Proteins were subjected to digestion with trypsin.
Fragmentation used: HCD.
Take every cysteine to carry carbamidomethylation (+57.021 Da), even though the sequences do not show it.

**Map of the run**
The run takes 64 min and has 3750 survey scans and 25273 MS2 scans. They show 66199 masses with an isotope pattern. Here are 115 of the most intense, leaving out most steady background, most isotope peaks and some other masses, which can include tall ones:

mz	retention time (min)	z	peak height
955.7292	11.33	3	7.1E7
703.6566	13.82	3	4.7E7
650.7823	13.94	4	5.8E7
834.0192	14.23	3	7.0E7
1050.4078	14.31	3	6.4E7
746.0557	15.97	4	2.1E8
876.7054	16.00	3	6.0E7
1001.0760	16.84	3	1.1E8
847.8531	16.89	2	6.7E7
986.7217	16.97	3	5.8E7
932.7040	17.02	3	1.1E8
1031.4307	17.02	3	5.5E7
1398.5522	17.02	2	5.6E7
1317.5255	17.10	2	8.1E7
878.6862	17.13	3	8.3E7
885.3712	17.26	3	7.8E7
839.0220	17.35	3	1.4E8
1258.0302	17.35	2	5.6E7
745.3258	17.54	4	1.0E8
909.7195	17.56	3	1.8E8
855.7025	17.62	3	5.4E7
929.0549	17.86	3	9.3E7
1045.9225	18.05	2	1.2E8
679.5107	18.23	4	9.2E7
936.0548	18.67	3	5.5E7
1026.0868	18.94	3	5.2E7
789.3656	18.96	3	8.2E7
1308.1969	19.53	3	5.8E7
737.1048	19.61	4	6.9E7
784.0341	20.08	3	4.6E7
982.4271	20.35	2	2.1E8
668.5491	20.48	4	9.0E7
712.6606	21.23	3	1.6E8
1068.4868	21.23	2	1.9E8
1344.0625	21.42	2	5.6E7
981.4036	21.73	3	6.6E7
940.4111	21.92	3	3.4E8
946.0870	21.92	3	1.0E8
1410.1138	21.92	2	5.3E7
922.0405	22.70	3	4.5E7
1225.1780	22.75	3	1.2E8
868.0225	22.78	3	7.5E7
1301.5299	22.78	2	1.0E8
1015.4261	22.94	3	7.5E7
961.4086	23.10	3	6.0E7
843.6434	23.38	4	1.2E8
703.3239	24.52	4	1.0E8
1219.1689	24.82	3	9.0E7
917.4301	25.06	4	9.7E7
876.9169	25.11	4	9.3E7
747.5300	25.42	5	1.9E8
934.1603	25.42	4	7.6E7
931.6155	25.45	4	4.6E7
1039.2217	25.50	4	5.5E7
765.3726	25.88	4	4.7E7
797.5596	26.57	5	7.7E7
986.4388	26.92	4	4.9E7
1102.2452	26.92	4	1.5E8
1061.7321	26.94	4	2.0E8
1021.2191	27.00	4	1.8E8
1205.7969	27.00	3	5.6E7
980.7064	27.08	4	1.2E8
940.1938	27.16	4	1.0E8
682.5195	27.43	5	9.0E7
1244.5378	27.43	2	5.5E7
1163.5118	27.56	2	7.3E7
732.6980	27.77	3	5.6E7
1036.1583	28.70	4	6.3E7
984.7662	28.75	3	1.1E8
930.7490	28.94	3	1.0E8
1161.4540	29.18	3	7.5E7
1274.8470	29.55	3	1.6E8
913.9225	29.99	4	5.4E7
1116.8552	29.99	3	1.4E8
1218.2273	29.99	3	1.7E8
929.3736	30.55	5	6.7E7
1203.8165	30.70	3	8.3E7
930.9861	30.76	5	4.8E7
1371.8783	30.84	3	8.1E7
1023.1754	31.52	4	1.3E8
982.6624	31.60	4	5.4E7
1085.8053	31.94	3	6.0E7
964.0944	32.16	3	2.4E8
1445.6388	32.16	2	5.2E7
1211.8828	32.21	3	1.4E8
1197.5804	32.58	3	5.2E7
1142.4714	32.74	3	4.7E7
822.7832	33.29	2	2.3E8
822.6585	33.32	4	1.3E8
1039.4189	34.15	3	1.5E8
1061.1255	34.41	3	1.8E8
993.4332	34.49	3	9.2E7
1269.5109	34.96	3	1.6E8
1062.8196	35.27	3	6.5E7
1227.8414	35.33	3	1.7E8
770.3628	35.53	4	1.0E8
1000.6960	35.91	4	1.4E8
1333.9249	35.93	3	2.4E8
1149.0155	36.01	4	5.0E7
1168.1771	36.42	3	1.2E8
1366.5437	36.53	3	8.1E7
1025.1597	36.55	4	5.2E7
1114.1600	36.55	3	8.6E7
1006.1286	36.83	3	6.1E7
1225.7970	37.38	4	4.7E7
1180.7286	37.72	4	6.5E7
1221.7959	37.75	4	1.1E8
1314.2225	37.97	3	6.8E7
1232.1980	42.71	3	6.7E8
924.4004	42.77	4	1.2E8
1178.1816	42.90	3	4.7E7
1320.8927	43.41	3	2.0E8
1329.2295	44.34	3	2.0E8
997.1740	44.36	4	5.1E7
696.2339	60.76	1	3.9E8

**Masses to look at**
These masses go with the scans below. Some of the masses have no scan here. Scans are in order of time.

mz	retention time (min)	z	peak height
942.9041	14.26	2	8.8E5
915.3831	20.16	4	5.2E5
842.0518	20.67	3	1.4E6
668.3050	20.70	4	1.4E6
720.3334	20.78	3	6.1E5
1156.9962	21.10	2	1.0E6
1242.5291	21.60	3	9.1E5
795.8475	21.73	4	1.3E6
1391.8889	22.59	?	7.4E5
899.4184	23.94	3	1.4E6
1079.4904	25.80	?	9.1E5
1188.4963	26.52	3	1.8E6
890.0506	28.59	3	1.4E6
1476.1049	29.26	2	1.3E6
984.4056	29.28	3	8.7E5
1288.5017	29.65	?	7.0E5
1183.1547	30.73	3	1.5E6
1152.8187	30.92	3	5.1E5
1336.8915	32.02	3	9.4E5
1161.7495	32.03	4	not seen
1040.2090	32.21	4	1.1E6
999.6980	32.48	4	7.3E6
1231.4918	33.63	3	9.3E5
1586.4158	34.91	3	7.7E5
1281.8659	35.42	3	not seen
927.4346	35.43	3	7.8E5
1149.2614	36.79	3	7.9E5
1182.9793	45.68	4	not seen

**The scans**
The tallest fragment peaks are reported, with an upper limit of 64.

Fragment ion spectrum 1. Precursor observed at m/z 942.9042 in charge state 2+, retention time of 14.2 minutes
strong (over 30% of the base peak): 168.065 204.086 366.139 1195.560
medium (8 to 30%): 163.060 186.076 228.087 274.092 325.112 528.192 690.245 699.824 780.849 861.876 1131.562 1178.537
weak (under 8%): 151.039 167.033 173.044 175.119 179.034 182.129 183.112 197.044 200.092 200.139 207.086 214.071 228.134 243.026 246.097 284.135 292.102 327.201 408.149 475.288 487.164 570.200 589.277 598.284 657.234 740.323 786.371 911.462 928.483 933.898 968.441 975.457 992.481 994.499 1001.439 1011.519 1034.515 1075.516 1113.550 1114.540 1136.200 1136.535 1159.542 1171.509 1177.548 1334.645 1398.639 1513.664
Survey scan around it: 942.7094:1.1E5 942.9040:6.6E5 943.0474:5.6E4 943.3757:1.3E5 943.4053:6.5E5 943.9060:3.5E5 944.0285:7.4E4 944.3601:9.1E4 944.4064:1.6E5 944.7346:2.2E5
Putative peptide: QVVENM(ox)TR plus an N-glycan near 892 Da; its composition is open (90%)
Annotation:
- 204.086: HexNAc
- 1195.560: Y1
- 168.065: HexNAc-2H2O
- 366.139: HexHexNAc
- 186.076: HexNAc-H2O
- 861.876: Y4^2
- 699.824: Y2^2
- 780.849: Y3^2
- 528.192: Hex2HexNAc
- 1398.639: Y2
- 598.284: Y1^2
- 992.481: Y0
- 200.139: a_2
- 228.134: b_2
- 175.119: y_1
- 327.201: b_3

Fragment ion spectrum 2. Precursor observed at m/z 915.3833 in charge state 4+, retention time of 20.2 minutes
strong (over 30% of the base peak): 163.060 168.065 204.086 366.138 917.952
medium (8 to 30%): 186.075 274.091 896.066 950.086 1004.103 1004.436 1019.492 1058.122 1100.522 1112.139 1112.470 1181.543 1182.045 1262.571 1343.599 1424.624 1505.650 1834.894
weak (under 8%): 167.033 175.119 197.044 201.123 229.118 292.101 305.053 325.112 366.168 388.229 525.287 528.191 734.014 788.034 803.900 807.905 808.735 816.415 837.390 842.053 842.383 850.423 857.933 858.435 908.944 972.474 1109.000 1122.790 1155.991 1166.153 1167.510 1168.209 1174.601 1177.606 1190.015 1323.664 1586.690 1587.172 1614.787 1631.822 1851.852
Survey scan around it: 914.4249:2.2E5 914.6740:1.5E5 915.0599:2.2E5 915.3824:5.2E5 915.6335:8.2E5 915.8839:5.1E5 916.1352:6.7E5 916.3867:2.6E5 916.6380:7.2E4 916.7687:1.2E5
Putative peptide: DLGPTLANSTHHNVR plus an N-glycan near 2027 Da; its composition is open (90%)
Annotation:
- 204.086: HexNAc
- 366.138: HexHexNAc
- 168.065: HexNAc-2H2O
- 917.952: Y1^2
- 186.075: HexNAc-H2O
- 1182.045: Y4^2+i
- 1834.894: Y1
- 1019.492: Y2^2
- 1181.543: Y4^2
- 1100.522: Y3^2
- 1262.571: Y5^2
- 201.123: a_2
- 842.383: Y5^3+i
- 525.287: y_4
- 175.119: y_1
- 788.034: Y4^3
- 816.415: Y0^2
- 528.191: Hex2HexNAc
- 734.014: Y3^3
- 388.229: y_3
- 1631.822: Y0
- 842.053: Y5^3
- 229.118: b_2
- 850.423: y_7

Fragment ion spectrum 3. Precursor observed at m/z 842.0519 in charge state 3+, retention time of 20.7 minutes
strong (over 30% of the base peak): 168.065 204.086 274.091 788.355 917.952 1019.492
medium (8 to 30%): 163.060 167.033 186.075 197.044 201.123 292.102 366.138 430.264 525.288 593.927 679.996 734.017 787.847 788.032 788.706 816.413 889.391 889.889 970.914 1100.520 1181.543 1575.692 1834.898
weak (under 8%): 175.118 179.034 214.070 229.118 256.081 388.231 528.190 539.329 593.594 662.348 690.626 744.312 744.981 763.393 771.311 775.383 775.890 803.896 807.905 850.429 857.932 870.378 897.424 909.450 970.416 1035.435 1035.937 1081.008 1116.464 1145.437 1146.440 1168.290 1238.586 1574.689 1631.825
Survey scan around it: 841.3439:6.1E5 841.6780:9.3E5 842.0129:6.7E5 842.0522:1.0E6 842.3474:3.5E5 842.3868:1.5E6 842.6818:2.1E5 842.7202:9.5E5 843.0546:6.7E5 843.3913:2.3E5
Putative peptide: DLGPTLANSTHHNVR plus an N-glycan near 892 Da; its composition is open (90%)
Annotation:
- 917.952: Y1^2
- 204.086: HexNAc
- 1019.492: Y2^2
- 168.065: HexNAc-2H2O
- 366.138: HexHexNAc
- 186.075: HexNAc-H2O
- 1100.520: Y3^2
- 679.996: Y2^3
- 1181.543: Y4^2
- 788.032: Y4^3
- 734.017: Y3^3
- 201.123: a_2
- 816.413: Y0^2
- 1834.898: Y1
- 525.288: y_4
- 175.118: y_1
- 1631.825: Y0
- 388.231: y_3
- 528.190: Hex2HexNAc
- 662.348: y_5
- 229.118: b_2
- 763.393: y_6
- 850.429: y_7

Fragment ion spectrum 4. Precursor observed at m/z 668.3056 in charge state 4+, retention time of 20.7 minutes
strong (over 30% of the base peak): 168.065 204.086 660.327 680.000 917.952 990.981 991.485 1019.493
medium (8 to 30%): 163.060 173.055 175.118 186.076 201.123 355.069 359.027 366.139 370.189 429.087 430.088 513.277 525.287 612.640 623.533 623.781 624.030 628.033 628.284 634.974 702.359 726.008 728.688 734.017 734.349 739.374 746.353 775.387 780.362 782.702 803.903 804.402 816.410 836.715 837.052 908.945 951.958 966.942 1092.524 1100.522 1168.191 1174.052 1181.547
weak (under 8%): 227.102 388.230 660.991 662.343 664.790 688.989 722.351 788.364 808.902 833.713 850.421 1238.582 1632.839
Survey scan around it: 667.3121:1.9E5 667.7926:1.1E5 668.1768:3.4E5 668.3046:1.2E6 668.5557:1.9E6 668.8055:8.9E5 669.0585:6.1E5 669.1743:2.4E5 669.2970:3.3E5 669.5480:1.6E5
Putative peptide: DLGPTLAN(HexNAc2Hex3Fuc1)STHHNVR (90%)
Annotation:
- 917.952: Y1^2
- 204.086: HexNAc
- 991.485: Y1+Fuc^2+i
- 168.065: HexNAc-2H2O
- 1019.493: Y2^2
- 990.981: Y1+Fuc^2
- 680.000: Y2^3
- 1100.522: Y3^2
- 186.076: HexNAc-H2O
- 366.139: HexHexNAc
- 734.349: Y3^3+i
- 1181.547: Y4^2
- 201.123: a_2
- 734.017: Y3^3
- 1092.524: Y2+Fuc^2
- 702.359: y_13^2
- 728.688: Y2+Fuc^3
- 525.287: y_4
- 816.410: Y0^2
- 175.118: y_1
- 388.230: y_3
- 662.343: y_5
- 850.421: y_7
- 660.991: Y1+Fuc^3

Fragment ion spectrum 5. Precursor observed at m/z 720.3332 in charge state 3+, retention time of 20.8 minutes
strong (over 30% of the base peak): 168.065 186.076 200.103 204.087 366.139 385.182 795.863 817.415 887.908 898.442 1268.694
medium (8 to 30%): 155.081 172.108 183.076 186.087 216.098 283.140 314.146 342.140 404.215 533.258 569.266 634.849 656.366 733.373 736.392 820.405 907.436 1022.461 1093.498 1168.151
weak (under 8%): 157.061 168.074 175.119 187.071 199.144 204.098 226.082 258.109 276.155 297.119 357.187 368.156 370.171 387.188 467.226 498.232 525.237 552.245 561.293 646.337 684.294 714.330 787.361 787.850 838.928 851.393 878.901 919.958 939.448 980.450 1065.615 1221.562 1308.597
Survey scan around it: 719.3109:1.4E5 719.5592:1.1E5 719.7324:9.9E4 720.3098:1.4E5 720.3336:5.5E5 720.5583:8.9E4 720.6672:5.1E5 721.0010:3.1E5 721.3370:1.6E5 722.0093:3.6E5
Putative peptide: AQNAPSPGQSQADSSSLEQEK (99%)
Annotation:
- 795.863: y_15^2
- 887.908: y_17^2
- 200.103: b_2
- 385.182: b_4
- 569.266: b_6
- 1022.461: y_9
- 314.146: b_3
- 1093.498: y_10
- 283.140: int NAP
- 533.258: y_4
- 907.436: y_8
- 820.405: y_7
- 733.373: y_6
- 183.076: b_2-NH3
- 172.108: a_2
- 404.215: y_3
- 498.232: int PGQSQ
- 714.330: precursor-H2O^3
- 646.337: y_5
- 980.450: y_19^2
- 370.171: int NAPS
- 552.245: b_6-NH3
- 467.226: int PSPGQ
- 368.156: b_4-NH3
- 297.119: b_3-NH3
- 878.901: y_17-H2O^2
- 357.187: a_4
- 387.188: y_3-NH3
- 787.361: y_15-NH3^2
- 851.393: b_9
- 1308.597: y_12
- 276.155: y_2
- 1221.562: y_11

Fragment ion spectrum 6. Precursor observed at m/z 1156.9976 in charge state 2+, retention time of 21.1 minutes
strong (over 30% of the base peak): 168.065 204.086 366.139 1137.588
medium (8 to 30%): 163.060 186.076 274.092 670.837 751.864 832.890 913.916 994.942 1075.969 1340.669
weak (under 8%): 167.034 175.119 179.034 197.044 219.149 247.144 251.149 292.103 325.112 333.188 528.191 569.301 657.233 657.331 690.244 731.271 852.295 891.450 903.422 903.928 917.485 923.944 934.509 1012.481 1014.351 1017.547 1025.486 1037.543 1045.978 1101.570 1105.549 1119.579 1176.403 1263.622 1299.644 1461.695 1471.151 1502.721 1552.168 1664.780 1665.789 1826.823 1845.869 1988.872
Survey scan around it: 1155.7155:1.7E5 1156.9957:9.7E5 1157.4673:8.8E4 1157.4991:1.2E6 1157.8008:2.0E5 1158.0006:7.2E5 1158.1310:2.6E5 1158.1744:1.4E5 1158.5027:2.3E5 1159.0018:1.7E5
Putative peptide: FVLQNASR plus an N-glycan near 1378 Da; its composition is open (90%)
Annotation:
- 1137.588: Y1
- 204.086: HexNAc
- 366.139: HexHexNAc
- 168.065: HexNAc-2H2O
- 186.076: HexNAc-H2O
- 913.916: Y5^2
- 1340.669: Y2
- 670.837: Y2^2
- 832.890: Y4^2
- 751.864: Y3^2
- 1502.721: Y3
- 934.509: Y0
- 528.191: Hex2HexNAc
- 1826.823: Y5
- 175.119: y_1
- 1665.789: Y4+i
- 247.144: b_2
- 219.149: a_2
- 1664.780: Y4
- 569.301: Y1^2
- 333.188: y_3

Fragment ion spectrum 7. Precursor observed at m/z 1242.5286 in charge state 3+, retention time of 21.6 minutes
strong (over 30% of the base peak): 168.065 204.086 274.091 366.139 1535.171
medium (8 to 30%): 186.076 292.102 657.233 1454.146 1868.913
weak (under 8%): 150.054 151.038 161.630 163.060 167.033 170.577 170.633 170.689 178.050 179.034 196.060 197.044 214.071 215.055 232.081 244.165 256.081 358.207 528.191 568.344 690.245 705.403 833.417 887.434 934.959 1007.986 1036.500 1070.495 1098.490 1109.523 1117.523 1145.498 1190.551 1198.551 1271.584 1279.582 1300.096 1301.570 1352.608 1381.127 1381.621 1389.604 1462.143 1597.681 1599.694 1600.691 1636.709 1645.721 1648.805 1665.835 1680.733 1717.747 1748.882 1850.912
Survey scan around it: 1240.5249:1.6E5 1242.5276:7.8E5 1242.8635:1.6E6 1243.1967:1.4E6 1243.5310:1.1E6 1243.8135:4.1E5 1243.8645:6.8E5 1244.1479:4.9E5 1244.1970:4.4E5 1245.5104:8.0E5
Putative peptide: VTGLN(HexNAc4Hex5Fuc1NeuAc1)CTTNHPINPK (90%)
Annotation:
- 204.086: HexNAc
- 366.139: HexHexNAc
- 168.065: HexNAc-2H2O
- 274.091: NeuAc-H2O
- 186.076: HexNAc-H2O
- 657.233: HexHexNAcNeuAc
- 292.102: NeuAc
- 1868.913: Y1
- 934.959: Y1^2
- 568.344: y_5
- 528.191: Hex2HexNAc
- 1198.551: Y4^2
- 1665.835: Y0
- 1070.495: a_10
- 1036.500: Y2^2
- 1007.986: Y1+Fuc^2
- 1117.523: Y3^2
- 244.165: y_2
- 1279.582: Y5^2
- 358.207: y_3
- 1109.523: Y2+Fuc^2
- 833.417: Y0^2
- 1098.490: b_10
- 705.403: y_6

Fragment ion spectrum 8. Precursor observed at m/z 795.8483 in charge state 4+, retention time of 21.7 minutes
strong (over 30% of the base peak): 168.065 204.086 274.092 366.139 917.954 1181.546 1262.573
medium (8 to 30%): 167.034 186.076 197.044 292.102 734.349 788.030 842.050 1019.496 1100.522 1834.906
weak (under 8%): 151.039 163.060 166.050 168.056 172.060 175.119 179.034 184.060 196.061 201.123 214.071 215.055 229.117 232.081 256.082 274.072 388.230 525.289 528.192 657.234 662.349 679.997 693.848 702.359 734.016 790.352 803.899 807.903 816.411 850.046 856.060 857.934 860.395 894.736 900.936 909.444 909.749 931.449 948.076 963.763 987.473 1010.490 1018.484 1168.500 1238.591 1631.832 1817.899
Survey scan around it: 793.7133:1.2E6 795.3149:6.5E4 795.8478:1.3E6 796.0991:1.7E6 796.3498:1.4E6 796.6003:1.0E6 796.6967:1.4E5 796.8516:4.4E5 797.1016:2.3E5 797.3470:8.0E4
Putative peptide: DLGPTLAN(HexNAc3Hex4NeuAc1)STHHNVR (90%)
Annotation:
- 204.086: HexNAc
- 274.092: NeuAc-H2O
- 366.139: HexHexNAc
- 168.065: HexNAc-2H2O
- 917.954: Y1^2
- 1262.573: Y5^2
- 1181.546: Y4^2
- 186.076: HexNAc-H2O
- 292.102: NeuAc
- 1019.496: Y2^2
- 1834.906: Y1
- 842.050: Y5^3
- 1100.522: Y3^2
- 788.030: Y4^3
- 734.349: Y3^3+i
- 657.234: HexHexNAcNeuAc
- 734.016: Y3^3
- 816.411: Y0^2
- 525.289: y_4
- 679.997: Y2^3
- 201.123: a_2
- 528.192: Hex2HexNAc
- 175.119: y_1
- 1631.832: Y0
- 662.349: y_5
- 229.117: b_2
- 702.359: y_13^2
- 693.848: y_13-NH3^2
- 388.230: y_3
- 1018.484: y_9-NH3

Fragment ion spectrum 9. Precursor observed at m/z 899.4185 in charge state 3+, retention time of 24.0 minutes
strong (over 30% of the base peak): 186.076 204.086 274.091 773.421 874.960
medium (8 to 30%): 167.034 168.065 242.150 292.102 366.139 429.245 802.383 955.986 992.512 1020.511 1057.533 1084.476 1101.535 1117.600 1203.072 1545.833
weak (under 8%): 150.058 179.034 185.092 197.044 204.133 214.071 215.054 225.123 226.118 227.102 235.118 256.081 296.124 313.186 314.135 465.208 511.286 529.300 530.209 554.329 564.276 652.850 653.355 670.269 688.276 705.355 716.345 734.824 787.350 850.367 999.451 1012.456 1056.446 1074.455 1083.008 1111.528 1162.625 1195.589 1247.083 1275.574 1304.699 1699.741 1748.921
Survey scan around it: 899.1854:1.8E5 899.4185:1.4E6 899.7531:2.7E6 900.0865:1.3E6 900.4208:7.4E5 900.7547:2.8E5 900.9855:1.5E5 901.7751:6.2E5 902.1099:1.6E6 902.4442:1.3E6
Putative peptide: LQAAGLPHT(O-HexNAc2Hex1NeuAc2)EVPQGK (90%)
Annotation:
- 204.086: HexNAc
- 186.076: HexNAc-H2O
- 874.960: Y1^2
- 773.421: Y0^2
- 274.091: NeuAc-H2O
- 168.065: HexNAc-2H2O
- 1545.833: Y0
- 366.139: HexHexNAc
- 429.245: y_4
- 992.512: y_9
- 292.102: NeuAc
- 242.150: b_2
- 1117.600: b_11
- 564.276: int PHTEV
- 313.186: b_3
- 1304.699: y_13
- 235.118: int PH
- 511.286: y_5-NH3
- 465.208: int PHTE
- 204.133: y_2
- 554.329: b_6
- 225.123: b_2-NH3
- 226.118: int PQ
- 653.355: y_13^2+i
- 1162.625: y_11
- 652.850: y_13^2
- 1748.921: Y1

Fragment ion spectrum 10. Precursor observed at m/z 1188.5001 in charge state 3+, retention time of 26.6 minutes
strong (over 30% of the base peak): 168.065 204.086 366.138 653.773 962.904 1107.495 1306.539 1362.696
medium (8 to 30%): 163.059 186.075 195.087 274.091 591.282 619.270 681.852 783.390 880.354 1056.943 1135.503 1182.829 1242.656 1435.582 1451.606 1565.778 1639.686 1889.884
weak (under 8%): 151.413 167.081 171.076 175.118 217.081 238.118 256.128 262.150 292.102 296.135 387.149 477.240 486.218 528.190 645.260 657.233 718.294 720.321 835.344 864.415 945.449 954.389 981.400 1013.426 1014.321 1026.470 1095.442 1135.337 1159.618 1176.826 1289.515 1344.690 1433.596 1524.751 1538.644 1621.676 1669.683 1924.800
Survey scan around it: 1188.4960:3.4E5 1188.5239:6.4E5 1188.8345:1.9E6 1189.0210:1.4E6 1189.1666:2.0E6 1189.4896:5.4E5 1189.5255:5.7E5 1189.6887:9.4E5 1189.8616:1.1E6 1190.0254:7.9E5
Putative peptide: SETSVAN(deam)GSQSESSVSTPSASFEPNNTCENSQSR (75%)
Annotation:
- 1306.539: y_11
- 962.904: y_17^2
- 653.773: y_11^2
- 1056.943: y_19^2
- 1435.582: y_12
- 1639.686: b_17
- 1451.606: b_15
- 1182.829: precursor-NH3^3
- 880.354: y_7
- 619.270: int PSASFE
- 591.282: y_5
- 1013.426: y_18^2
- 175.118: y_1
- 1621.676: b_17-H2O
- 981.400: y_8
- 1433.596: b_15-H2O
- 835.344: y_14^2
- 720.321: y_6
- 477.240: y_4
- 1669.683: y_14
- 1924.800: y_17
- 217.081: b_2
- 1095.442: y_9
- 718.294: y_12^2
- 238.118: int PSA-H2O
- 486.218: b_5-H2O
- 1289.515: y_11-NH3
- 256.128: int PSA
- 387.149: b_4-H2O
- 262.150: y_2
- 1538.644: b_16
- 645.260: y_11-NH3^2
- 954.389: y_17-NH3^2

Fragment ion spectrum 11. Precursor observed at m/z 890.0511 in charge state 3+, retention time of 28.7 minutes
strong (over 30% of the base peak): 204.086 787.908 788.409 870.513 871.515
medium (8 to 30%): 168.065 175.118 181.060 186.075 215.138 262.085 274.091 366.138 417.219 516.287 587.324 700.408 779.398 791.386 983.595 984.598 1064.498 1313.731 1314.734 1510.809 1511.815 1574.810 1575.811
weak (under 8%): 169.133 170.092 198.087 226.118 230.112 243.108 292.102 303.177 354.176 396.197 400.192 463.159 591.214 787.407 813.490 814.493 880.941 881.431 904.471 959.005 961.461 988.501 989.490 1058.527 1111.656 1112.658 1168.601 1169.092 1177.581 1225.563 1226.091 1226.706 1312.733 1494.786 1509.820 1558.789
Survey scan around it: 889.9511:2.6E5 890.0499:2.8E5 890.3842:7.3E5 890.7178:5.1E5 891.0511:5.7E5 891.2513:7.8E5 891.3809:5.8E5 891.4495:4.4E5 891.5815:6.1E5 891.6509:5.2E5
Putative peptide: GTNPCSVNNGDCSQLCLPTSETTR (60%)
Annotation:
- 791.386: y_7
- 175.118: y_1
- 1064.498: y_9
- 904.471: y_8
- 396.197: y_7^2
- 1177.581: y_10

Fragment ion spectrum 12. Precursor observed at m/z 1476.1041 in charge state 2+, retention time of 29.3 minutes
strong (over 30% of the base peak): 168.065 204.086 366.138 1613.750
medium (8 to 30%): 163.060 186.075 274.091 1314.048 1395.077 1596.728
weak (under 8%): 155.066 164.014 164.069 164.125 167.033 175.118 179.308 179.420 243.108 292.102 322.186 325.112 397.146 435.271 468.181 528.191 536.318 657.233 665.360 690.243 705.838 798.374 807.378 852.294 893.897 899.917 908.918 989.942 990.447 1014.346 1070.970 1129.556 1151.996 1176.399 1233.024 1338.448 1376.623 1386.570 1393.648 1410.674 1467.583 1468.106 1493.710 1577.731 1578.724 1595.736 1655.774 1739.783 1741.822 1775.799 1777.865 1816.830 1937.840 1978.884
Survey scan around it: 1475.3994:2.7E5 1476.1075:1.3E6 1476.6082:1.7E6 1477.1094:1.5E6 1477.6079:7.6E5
Putative peptide: QNNGAFNETLFR, glycosylated (about 1541 Da of glycan, composition uncertain) (90%)
Annotation:
- 204.086: HexNAc
- 1613.750: Y1
- 168.065: HexNAc-2H2O
- 366.138: HexHexNAc
- 186.075: HexNAc-H2O
- 1151.996: Y5^2
- 1410.674: Y0
- 807.378: Y1^2
- 908.918: Y2^2
- 528.191: Hex2HexNAc
- 175.118: y_1
- 536.318: y_4
- 397.146: b_4-NH3
- 322.186: y_2
- 1816.830: Y2
- 990.447: Y3^2+i
- 1070.970: Y4^2
- 243.108: b_2
- 468.181: b_5-NH3
- 435.271: y_3
- 705.838: Y0^2
- 665.360: y_5
- 989.942: Y3^2
- 1978.884: Y3

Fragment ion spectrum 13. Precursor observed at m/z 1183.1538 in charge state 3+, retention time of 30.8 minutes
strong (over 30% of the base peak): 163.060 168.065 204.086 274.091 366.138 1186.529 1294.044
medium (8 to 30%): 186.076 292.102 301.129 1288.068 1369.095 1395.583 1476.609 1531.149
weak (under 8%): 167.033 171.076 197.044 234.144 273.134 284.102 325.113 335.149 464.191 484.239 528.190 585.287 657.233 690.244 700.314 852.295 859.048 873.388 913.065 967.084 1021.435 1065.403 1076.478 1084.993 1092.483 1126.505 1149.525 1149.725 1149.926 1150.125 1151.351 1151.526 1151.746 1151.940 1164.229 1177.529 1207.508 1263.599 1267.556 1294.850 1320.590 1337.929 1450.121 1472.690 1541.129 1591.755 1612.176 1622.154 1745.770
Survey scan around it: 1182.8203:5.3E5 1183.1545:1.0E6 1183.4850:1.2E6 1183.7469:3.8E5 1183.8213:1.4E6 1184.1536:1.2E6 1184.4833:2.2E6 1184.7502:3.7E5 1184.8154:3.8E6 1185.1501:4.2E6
Putative peptide: YHYNGTLLDGTSFDTSYSK with an N-glycan of about 1378 Da, composition not settled (90%)
Annotation:
- 204.086: HexNAc
- 1186.529: Y1^2
- 366.138: HexHexNAc
- 168.065: HexNAc-2H2O
- 186.076: HexNAc-H2O
- 301.129: b_2
- 1288.068: Y2^2
- 1369.095: Y3^2
- 1531.149: Y5^2
- 1084.993: Y0^2
- 528.190: Hex2HexNAc
- 1092.483: y_10
- 1450.121: Y4^2
- 234.144: y_2
- 913.065: Y3^3
- 1207.508: y_11
- 464.191: b_3
- 585.287: y_5
- 967.084: Y4^3
- 859.048: Y2^3
- 700.314: y_6
- 1320.590: y_12
- 484.239: y_4
- 273.134: a_2
- 1591.755: y_15

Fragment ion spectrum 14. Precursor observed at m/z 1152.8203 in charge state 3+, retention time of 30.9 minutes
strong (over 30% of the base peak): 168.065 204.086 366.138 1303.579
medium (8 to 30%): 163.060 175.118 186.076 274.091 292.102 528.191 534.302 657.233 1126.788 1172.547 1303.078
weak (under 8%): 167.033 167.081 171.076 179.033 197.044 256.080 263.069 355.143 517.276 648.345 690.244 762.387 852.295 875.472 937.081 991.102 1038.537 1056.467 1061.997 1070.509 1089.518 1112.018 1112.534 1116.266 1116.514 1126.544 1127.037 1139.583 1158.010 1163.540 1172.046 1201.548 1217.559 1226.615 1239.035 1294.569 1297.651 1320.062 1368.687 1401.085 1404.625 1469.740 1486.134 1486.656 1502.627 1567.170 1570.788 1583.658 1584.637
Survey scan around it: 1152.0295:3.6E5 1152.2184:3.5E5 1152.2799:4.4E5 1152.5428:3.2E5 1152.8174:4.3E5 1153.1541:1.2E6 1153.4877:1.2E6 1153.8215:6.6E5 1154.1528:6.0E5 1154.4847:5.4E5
Putative peptide: M(ox)DPPCTNTTAASTYLNNPYVR, glycosylated (about 1054 Da of glycan, composition uncertain) (90%)
Annotation:
- 204.086: HexNAc
- 366.138: HexHexNAc
- 168.065: HexNAc-2H2O
- 1303.579: Y1^2+i
- 186.076: HexNAc-H2O
- 1303.078: Y1^2
- 175.118: y_1
- 528.191: Hex2HexNAc
- 534.302: y_4
- 762.387: y_6
- 1226.615: y_10
- 875.472: y_7
- 1297.651: y_11
- 1070.509: y_19^2
- 648.345: y_5
- 1368.687: y_12
- 1038.537: y_8
- 1139.583: y_9
- 1201.548: Y0^2
- 1469.740: y_13
- 1404.625: Y2^2
- 1061.997: y_19-NH3^2
- 1570.788: y_14
- 263.069: b_2
- 355.143: int PPC
- 517.276: y_4-NH3

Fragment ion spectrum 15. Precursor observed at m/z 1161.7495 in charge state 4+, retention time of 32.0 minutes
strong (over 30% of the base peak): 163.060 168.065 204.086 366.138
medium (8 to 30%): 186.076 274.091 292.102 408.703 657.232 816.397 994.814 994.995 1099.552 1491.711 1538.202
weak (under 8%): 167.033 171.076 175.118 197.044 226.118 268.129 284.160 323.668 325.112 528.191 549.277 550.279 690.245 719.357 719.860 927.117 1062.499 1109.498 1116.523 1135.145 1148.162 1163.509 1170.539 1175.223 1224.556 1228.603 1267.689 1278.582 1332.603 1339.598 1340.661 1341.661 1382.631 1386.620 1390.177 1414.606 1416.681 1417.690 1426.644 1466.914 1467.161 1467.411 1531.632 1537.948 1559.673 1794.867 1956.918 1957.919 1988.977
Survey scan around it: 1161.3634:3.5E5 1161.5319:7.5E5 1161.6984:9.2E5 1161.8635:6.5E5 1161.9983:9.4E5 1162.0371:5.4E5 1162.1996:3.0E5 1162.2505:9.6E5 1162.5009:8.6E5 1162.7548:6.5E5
Putative peptide: unknown

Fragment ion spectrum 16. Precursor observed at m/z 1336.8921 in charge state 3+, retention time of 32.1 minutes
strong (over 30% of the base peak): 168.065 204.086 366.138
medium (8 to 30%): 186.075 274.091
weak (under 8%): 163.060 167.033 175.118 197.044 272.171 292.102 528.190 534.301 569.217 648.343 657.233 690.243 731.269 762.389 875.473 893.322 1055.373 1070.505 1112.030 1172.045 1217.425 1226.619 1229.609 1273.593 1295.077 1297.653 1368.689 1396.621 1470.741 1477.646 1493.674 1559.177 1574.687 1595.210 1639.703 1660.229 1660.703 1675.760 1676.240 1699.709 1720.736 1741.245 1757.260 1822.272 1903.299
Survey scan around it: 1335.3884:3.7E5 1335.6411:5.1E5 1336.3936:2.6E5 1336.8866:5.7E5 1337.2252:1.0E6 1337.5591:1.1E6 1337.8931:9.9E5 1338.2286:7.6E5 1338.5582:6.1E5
Putative peptide: MDPPCTNTTAASTYLNNPYVR, glycosylated (about 1623 Da of glycan, composition uncertain) (90%)
Annotation:
- 204.086: HexNAc
- 366.138: HexHexNAc
- 168.065: HexNAc-2H2O
- 186.075: HexNAc-H2O
- 1295.077: Y1^2
- 528.190: Hex2HexNAc
- 1070.505: y_19^2
- 1226.619: y_10
- 1396.621: Y2^2
- 175.118: y_1
- 534.301: y_4
- 1639.703: Y5^2
- 1297.653: y_11
- 875.473: y_7
- 762.389: y_6
- 648.343: y_5
- 1477.646: Y3^2
- 1720.736: b_16-H2O
- 1368.689: y_12

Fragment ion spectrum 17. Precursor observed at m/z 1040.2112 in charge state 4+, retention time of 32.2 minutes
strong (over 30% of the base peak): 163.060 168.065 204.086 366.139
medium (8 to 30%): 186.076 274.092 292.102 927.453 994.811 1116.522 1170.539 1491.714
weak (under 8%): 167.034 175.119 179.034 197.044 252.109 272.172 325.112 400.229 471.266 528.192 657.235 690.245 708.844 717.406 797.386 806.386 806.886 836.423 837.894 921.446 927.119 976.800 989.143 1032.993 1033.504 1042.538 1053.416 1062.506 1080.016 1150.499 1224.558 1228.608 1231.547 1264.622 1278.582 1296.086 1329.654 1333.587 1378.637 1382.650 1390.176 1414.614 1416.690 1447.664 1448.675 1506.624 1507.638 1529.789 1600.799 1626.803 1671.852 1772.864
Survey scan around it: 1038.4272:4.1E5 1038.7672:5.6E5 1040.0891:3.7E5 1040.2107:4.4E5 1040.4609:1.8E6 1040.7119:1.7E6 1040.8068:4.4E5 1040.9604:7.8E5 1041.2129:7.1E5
Putative peptide: NHSSYLGYSVAAISTGESTHFVAGAPR carrying about 1378 Da of N-glycan of unsettled composition (90%)
Annotation:
- 204.086: HexNAc
- 366.139: HexHexNAc
- 168.065: HexNAc-2H2O
- 994.811: Y1^3
- 186.076: HexNAc-H2O
- 1116.522: Y3^3
- 927.453: Y0^3+i
- 1491.714: Y1^2
- 1170.539: Y4^3
- 1224.558: Y5^3
- 1416.690: y_14
- 272.172: y_2
- 1062.506: Y2^3
- 528.192: Hex2HexNAc
- 1390.176: Y0^2
- 927.119: Y0^3
- 1228.608: y_12
- 252.109: b_2
- 471.266: y_5
- 175.119: y_1
- 1264.622: y_25^2
- 836.423: y_17^2
- 1329.654: y_13
- 717.406: y_7
- 1600.799: y_16
- 1529.789: y_15
- 1671.852: y_17
- 1042.538: y_10
- 708.844: y_14^2
- 400.229: y_4

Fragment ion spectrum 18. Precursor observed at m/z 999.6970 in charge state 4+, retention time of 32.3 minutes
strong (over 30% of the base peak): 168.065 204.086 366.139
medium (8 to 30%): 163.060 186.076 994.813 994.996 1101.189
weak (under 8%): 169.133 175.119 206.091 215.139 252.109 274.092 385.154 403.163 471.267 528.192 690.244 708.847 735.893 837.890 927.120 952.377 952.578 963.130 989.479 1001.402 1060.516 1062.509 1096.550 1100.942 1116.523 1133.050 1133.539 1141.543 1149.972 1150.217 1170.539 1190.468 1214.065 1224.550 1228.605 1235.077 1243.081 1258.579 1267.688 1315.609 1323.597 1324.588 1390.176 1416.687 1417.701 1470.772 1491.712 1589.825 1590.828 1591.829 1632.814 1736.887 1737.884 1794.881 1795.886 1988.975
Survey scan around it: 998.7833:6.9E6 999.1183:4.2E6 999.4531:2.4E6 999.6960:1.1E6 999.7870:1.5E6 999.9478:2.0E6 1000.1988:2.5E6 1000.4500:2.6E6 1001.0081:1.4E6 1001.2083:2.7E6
Putative peptide: unassigned

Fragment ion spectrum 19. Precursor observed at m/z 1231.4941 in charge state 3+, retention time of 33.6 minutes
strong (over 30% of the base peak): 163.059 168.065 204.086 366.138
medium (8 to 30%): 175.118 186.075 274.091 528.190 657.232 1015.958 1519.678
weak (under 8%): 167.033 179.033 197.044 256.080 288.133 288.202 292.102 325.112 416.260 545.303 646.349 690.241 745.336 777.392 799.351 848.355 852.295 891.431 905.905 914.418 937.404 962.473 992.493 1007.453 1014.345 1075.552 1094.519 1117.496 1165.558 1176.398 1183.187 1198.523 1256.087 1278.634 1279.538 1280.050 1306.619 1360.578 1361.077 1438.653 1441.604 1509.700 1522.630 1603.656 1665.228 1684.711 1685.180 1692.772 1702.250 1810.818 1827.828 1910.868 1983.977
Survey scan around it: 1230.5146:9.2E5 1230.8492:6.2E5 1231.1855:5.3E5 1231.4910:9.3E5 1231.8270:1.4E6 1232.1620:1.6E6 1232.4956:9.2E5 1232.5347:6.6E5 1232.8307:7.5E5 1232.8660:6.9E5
Putative peptide: GTFTDCALANMTEQIR with an N-glycan of about 1865 Da, composition not settled (90%)
Annotation:
- 204.086: HexNAc
- 366.138: HexHexNAc
- 168.065: HexNAc-2H2O
- 1015.958: Y1^2
- 186.075: HexNAc-H2O
- 175.118: y_1
- 528.190: Hex2HexNAc
- 1280.050: Y4^2+i
- 1827.828: Y0
- 1361.077: Y5^2+i
- 1117.496: Y2^2
- 914.418: Y0^2
- 1198.523: Y3^2
- 646.349: y_5
- 1279.538: Y4^2
- 416.260: y_3
- 1522.630: b_14-H2O
- 1360.578: Y5^2
- 777.392: y_6
- 962.473: y_8
- 288.202: y_2
- 545.303: y_4
- 891.431: y_7
- 799.351: Y3^3
- 1075.552: y_9
- 937.404: b_9
- 848.355: b_8-H2O
- 745.336: Y2^3
- 1306.619: y_11
- 288.133: b_3-H2O

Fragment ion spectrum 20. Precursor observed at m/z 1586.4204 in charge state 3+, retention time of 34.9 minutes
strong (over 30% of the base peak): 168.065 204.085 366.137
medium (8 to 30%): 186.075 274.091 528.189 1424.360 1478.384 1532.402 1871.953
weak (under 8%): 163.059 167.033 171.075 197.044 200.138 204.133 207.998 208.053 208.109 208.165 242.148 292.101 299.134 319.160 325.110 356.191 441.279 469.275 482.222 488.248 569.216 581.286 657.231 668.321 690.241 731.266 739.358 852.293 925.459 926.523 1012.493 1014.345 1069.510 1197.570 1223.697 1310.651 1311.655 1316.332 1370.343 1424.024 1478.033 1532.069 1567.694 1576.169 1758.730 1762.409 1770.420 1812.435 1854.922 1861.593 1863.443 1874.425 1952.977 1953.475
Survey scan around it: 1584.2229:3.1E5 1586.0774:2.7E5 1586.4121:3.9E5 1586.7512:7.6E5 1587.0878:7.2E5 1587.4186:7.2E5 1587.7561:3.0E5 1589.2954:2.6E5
Putative peptide: IQNILSEKPTVTTVYANNGSVLQGSSVASVYDGK, glycosylated (about 1216 Da of glycan, composition uncertain), taking the precursor as the M+1 isotope peak (90%)
Annotation:
- 204.085: HexNAc
- 366.137: HexHexNAc
- 168.065: HexNAc-2H2O
- 186.075: HexNAc-H2O
- 1871.953: Y1^2
- 528.189: Hex2HexNAc
- 356.191: b_3
- 482.222: y_4
- 1069.510: y_11
- 1770.420: Y0^2
- 242.148: b_2
- 204.133: y_2
- 668.321: y_6
- 1311.655: y_13+i
- 739.358: y_7
- 469.275: b_4
- 1310.651: y_13
- 319.160: y_3
- 1478.033: Y5^3
- 1197.570: y_12
- 1424.024: Y4^3
- 581.286: y_5
- 441.279: a_4
- 1223.697: b_11
- 1012.493: y_10
- 925.459: y_9
- 926.523: b_8

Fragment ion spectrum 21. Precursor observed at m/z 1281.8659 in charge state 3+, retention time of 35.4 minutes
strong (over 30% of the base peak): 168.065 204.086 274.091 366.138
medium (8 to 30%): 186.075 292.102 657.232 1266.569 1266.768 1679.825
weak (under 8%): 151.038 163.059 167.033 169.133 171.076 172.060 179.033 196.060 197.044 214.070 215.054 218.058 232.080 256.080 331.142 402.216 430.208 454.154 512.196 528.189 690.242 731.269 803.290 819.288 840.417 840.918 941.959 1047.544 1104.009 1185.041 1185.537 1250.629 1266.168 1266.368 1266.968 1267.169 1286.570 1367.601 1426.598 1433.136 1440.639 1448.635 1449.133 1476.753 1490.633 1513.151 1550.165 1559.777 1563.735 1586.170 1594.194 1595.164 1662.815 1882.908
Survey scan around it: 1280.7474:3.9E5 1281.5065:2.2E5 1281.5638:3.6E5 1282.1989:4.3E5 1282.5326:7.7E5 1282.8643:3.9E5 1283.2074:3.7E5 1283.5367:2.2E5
Putative peptide: CGLVPVLAENYNK with an N-glycan of about 2367 Da, composition not settled (90%)
Annotation:
- 204.086: HexNAc
- 366.138: HexHexNAc
- 274.091: NeuAc-H2O
- 168.065: HexNAc-2H2O
- 657.232: HexHexNAcNeuAc
- 186.075: HexNAc-H2O
- 292.102: NeuAc
- 1679.825: Y1
- 331.142: b_3
- 528.189: Hex2HexNAc
- 1476.753: Y0
- 840.918: Y1^2+i
- 840.417: Y1^2
- 1047.544: y_9
- 1185.537: Y5^2+i
- 430.208: b_4
- 218.058: b_2
- 1185.041: Y5^2
- 1882.908: Y2
- 402.216: a_4
- 1104.009: Y4^2
- 941.959: Y2^2

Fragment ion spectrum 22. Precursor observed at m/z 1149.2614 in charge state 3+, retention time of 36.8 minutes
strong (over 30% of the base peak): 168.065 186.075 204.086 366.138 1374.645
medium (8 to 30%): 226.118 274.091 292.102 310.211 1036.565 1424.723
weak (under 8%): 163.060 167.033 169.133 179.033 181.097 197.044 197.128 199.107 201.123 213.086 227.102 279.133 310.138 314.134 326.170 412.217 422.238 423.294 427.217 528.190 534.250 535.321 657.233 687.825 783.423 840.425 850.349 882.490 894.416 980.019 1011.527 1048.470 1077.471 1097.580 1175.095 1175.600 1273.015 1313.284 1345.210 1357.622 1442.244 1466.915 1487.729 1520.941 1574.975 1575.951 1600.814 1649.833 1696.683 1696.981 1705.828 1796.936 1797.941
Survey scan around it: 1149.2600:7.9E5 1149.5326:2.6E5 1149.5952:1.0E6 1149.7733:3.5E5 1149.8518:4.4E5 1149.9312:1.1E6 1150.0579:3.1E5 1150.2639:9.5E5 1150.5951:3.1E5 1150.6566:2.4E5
Putative peptide: KEPEVTVVSQPTEPQPVLIPSININSDSGENK (90%)
Annotation:
- 1374.645: y_13
- 1036.565: b_19^2
- 1424.723: b_13
- 310.211: int PVL
- 1097.580: b_10
- 687.825: y_13^2
- 1487.729: y_14
- 882.490: b_8
- 1011.527: y_19^2
- 1175.600: y_22^2+i
- 1797.941: y_17+i
- 1649.833: b_15
- 850.349: y_8
- 326.170: int PEV
- 422.238: int PQPV
- 1077.471: y_10
- 980.019: b_18^2
- 534.250: y_5
- 783.423: b_7
- 1600.814: y_15
- 1796.936: y_17
- 427.217: int PEVT
- 1175.095: y_22^2
- 1357.622: y_13-NH3
- 423.294: int PVLI
- 412.217: int VSQP
- 535.321: int PQPVL

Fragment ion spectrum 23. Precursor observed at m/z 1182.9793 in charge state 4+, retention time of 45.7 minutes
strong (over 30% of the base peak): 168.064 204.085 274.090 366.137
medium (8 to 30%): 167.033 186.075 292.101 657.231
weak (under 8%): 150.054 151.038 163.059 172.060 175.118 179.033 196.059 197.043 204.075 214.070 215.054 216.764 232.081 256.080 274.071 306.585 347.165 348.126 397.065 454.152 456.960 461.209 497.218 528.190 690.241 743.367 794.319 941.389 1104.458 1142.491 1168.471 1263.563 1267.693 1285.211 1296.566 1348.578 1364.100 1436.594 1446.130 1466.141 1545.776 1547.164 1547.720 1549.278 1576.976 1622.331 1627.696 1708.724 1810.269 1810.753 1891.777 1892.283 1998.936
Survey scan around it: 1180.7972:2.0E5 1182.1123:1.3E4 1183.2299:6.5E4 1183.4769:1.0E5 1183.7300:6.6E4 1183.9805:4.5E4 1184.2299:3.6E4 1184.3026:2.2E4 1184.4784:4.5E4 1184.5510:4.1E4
Putative peptide: QLEEFLN(HexNAc4Hex5NeuAc2)QSSPFYFWM(ox)NGDR (90%)
Annotation:
- 204.085: HexNAc
- 366.137: HexHexNAc
- 274.090: NeuAc-H2O
- 168.064: HexNAc-2H2O
- 657.231: HexHexNAcNeuAc
- 186.075: HexNAc-H2O
- 292.101: NeuAc
- 1364.100: Y1^2
- 528.190: Hex2HexNAc
- 1627.696: Y4^2
- 1708.724: Y5^2
- 1348.578: y_10
- 941.389: y_7
- 175.118: y_1
- 794.319: y_6
- 1104.458: y_8
- 461.209: y_4
- 347.165: y_3
- 743.367: b_6-NH3
- 497.218: int YFW

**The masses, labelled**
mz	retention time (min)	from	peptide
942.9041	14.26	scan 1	QVVENM(ox)TR, glycosylated (about 892 Da of glycan, composition uncertain)
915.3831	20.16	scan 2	DLGPTLANSTHHNVR with an N-glycan of about 2027 Da, composition not settled
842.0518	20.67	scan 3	DLGPTLANSTHHNVR carrying about 892 Da of N-glycan of unsettled composition
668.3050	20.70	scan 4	DLGPTLAN(HexNAc2Hex3Fuc1)STHHNVR
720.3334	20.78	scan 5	AQNAPSPGQSQADSSSLEQEK
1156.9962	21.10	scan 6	FVLQNASR, glycosylated (about 1378 Da of glycan, composition uncertain)
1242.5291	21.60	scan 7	VTGLN(HexNAc4Hex5Fuc1NeuAc1)CTTNHPINPK
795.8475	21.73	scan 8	DLGPTLAN(HexNAc3Hex4NeuAc1)STHHNVR
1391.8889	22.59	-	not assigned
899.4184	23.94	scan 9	LQAAGLPHT(O-HexNAc2Hex1NeuAc2)EVPQGK
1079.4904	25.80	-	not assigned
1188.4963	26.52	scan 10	SETSVAN(deam)GSQSESSVSTPSASFEPNNTCENSQSR (uncertain)
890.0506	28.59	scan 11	GTNPCSVNNGDCSQLCLPTSETTR (uncertain)
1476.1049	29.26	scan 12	QNNGAFNETLFR with an N-glycan of about 1541 Da, composition not settled
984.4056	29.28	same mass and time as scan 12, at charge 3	QNNGAFNETLFR, glycosylated (about 1541 Da of glycan, composition uncertain)
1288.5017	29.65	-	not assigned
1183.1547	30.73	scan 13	YHYNGTLLDGTSFDTSYSK plus an N-glycan near 1378 Da; its composition is open
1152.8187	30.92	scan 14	M(ox)DPPCTNTTAASTYLNNPYVR plus an N-glycan near 1054 Da; its composition is open
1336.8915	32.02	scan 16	MDPPCTNTTAASTYLNNPYVR carrying about 1623 Da of N-glycan of unsettled composition
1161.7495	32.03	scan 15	not assigned
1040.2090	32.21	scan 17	NHSSYLGYSVAAISTGESTHFVAGAPR with an N-glycan of about 1378 Da, composition not settled
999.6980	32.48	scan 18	not assigned
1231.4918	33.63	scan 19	GTFTDCALANMTEQIR carrying about 1865 Da of N-glycan of unsettled composition
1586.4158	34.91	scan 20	IQNILSEKPTVTTVYANNGSVLQGSSVASVYDGK, glycosylated (about 1216 Da of glycan, composition uncertain), taking the precursor as the M+1 isotope peak
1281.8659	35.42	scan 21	CGLVPVLAENYNK with an N-glycan of about 2367 Da, composition not settled
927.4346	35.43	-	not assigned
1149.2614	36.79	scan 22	KEPEVTVVSQPTEPQPVLIPSININSDSGENK
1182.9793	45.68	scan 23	QLEEFLN(HexNAc4Hex5NeuAc2)QSSPFYFWM(ox)NGDR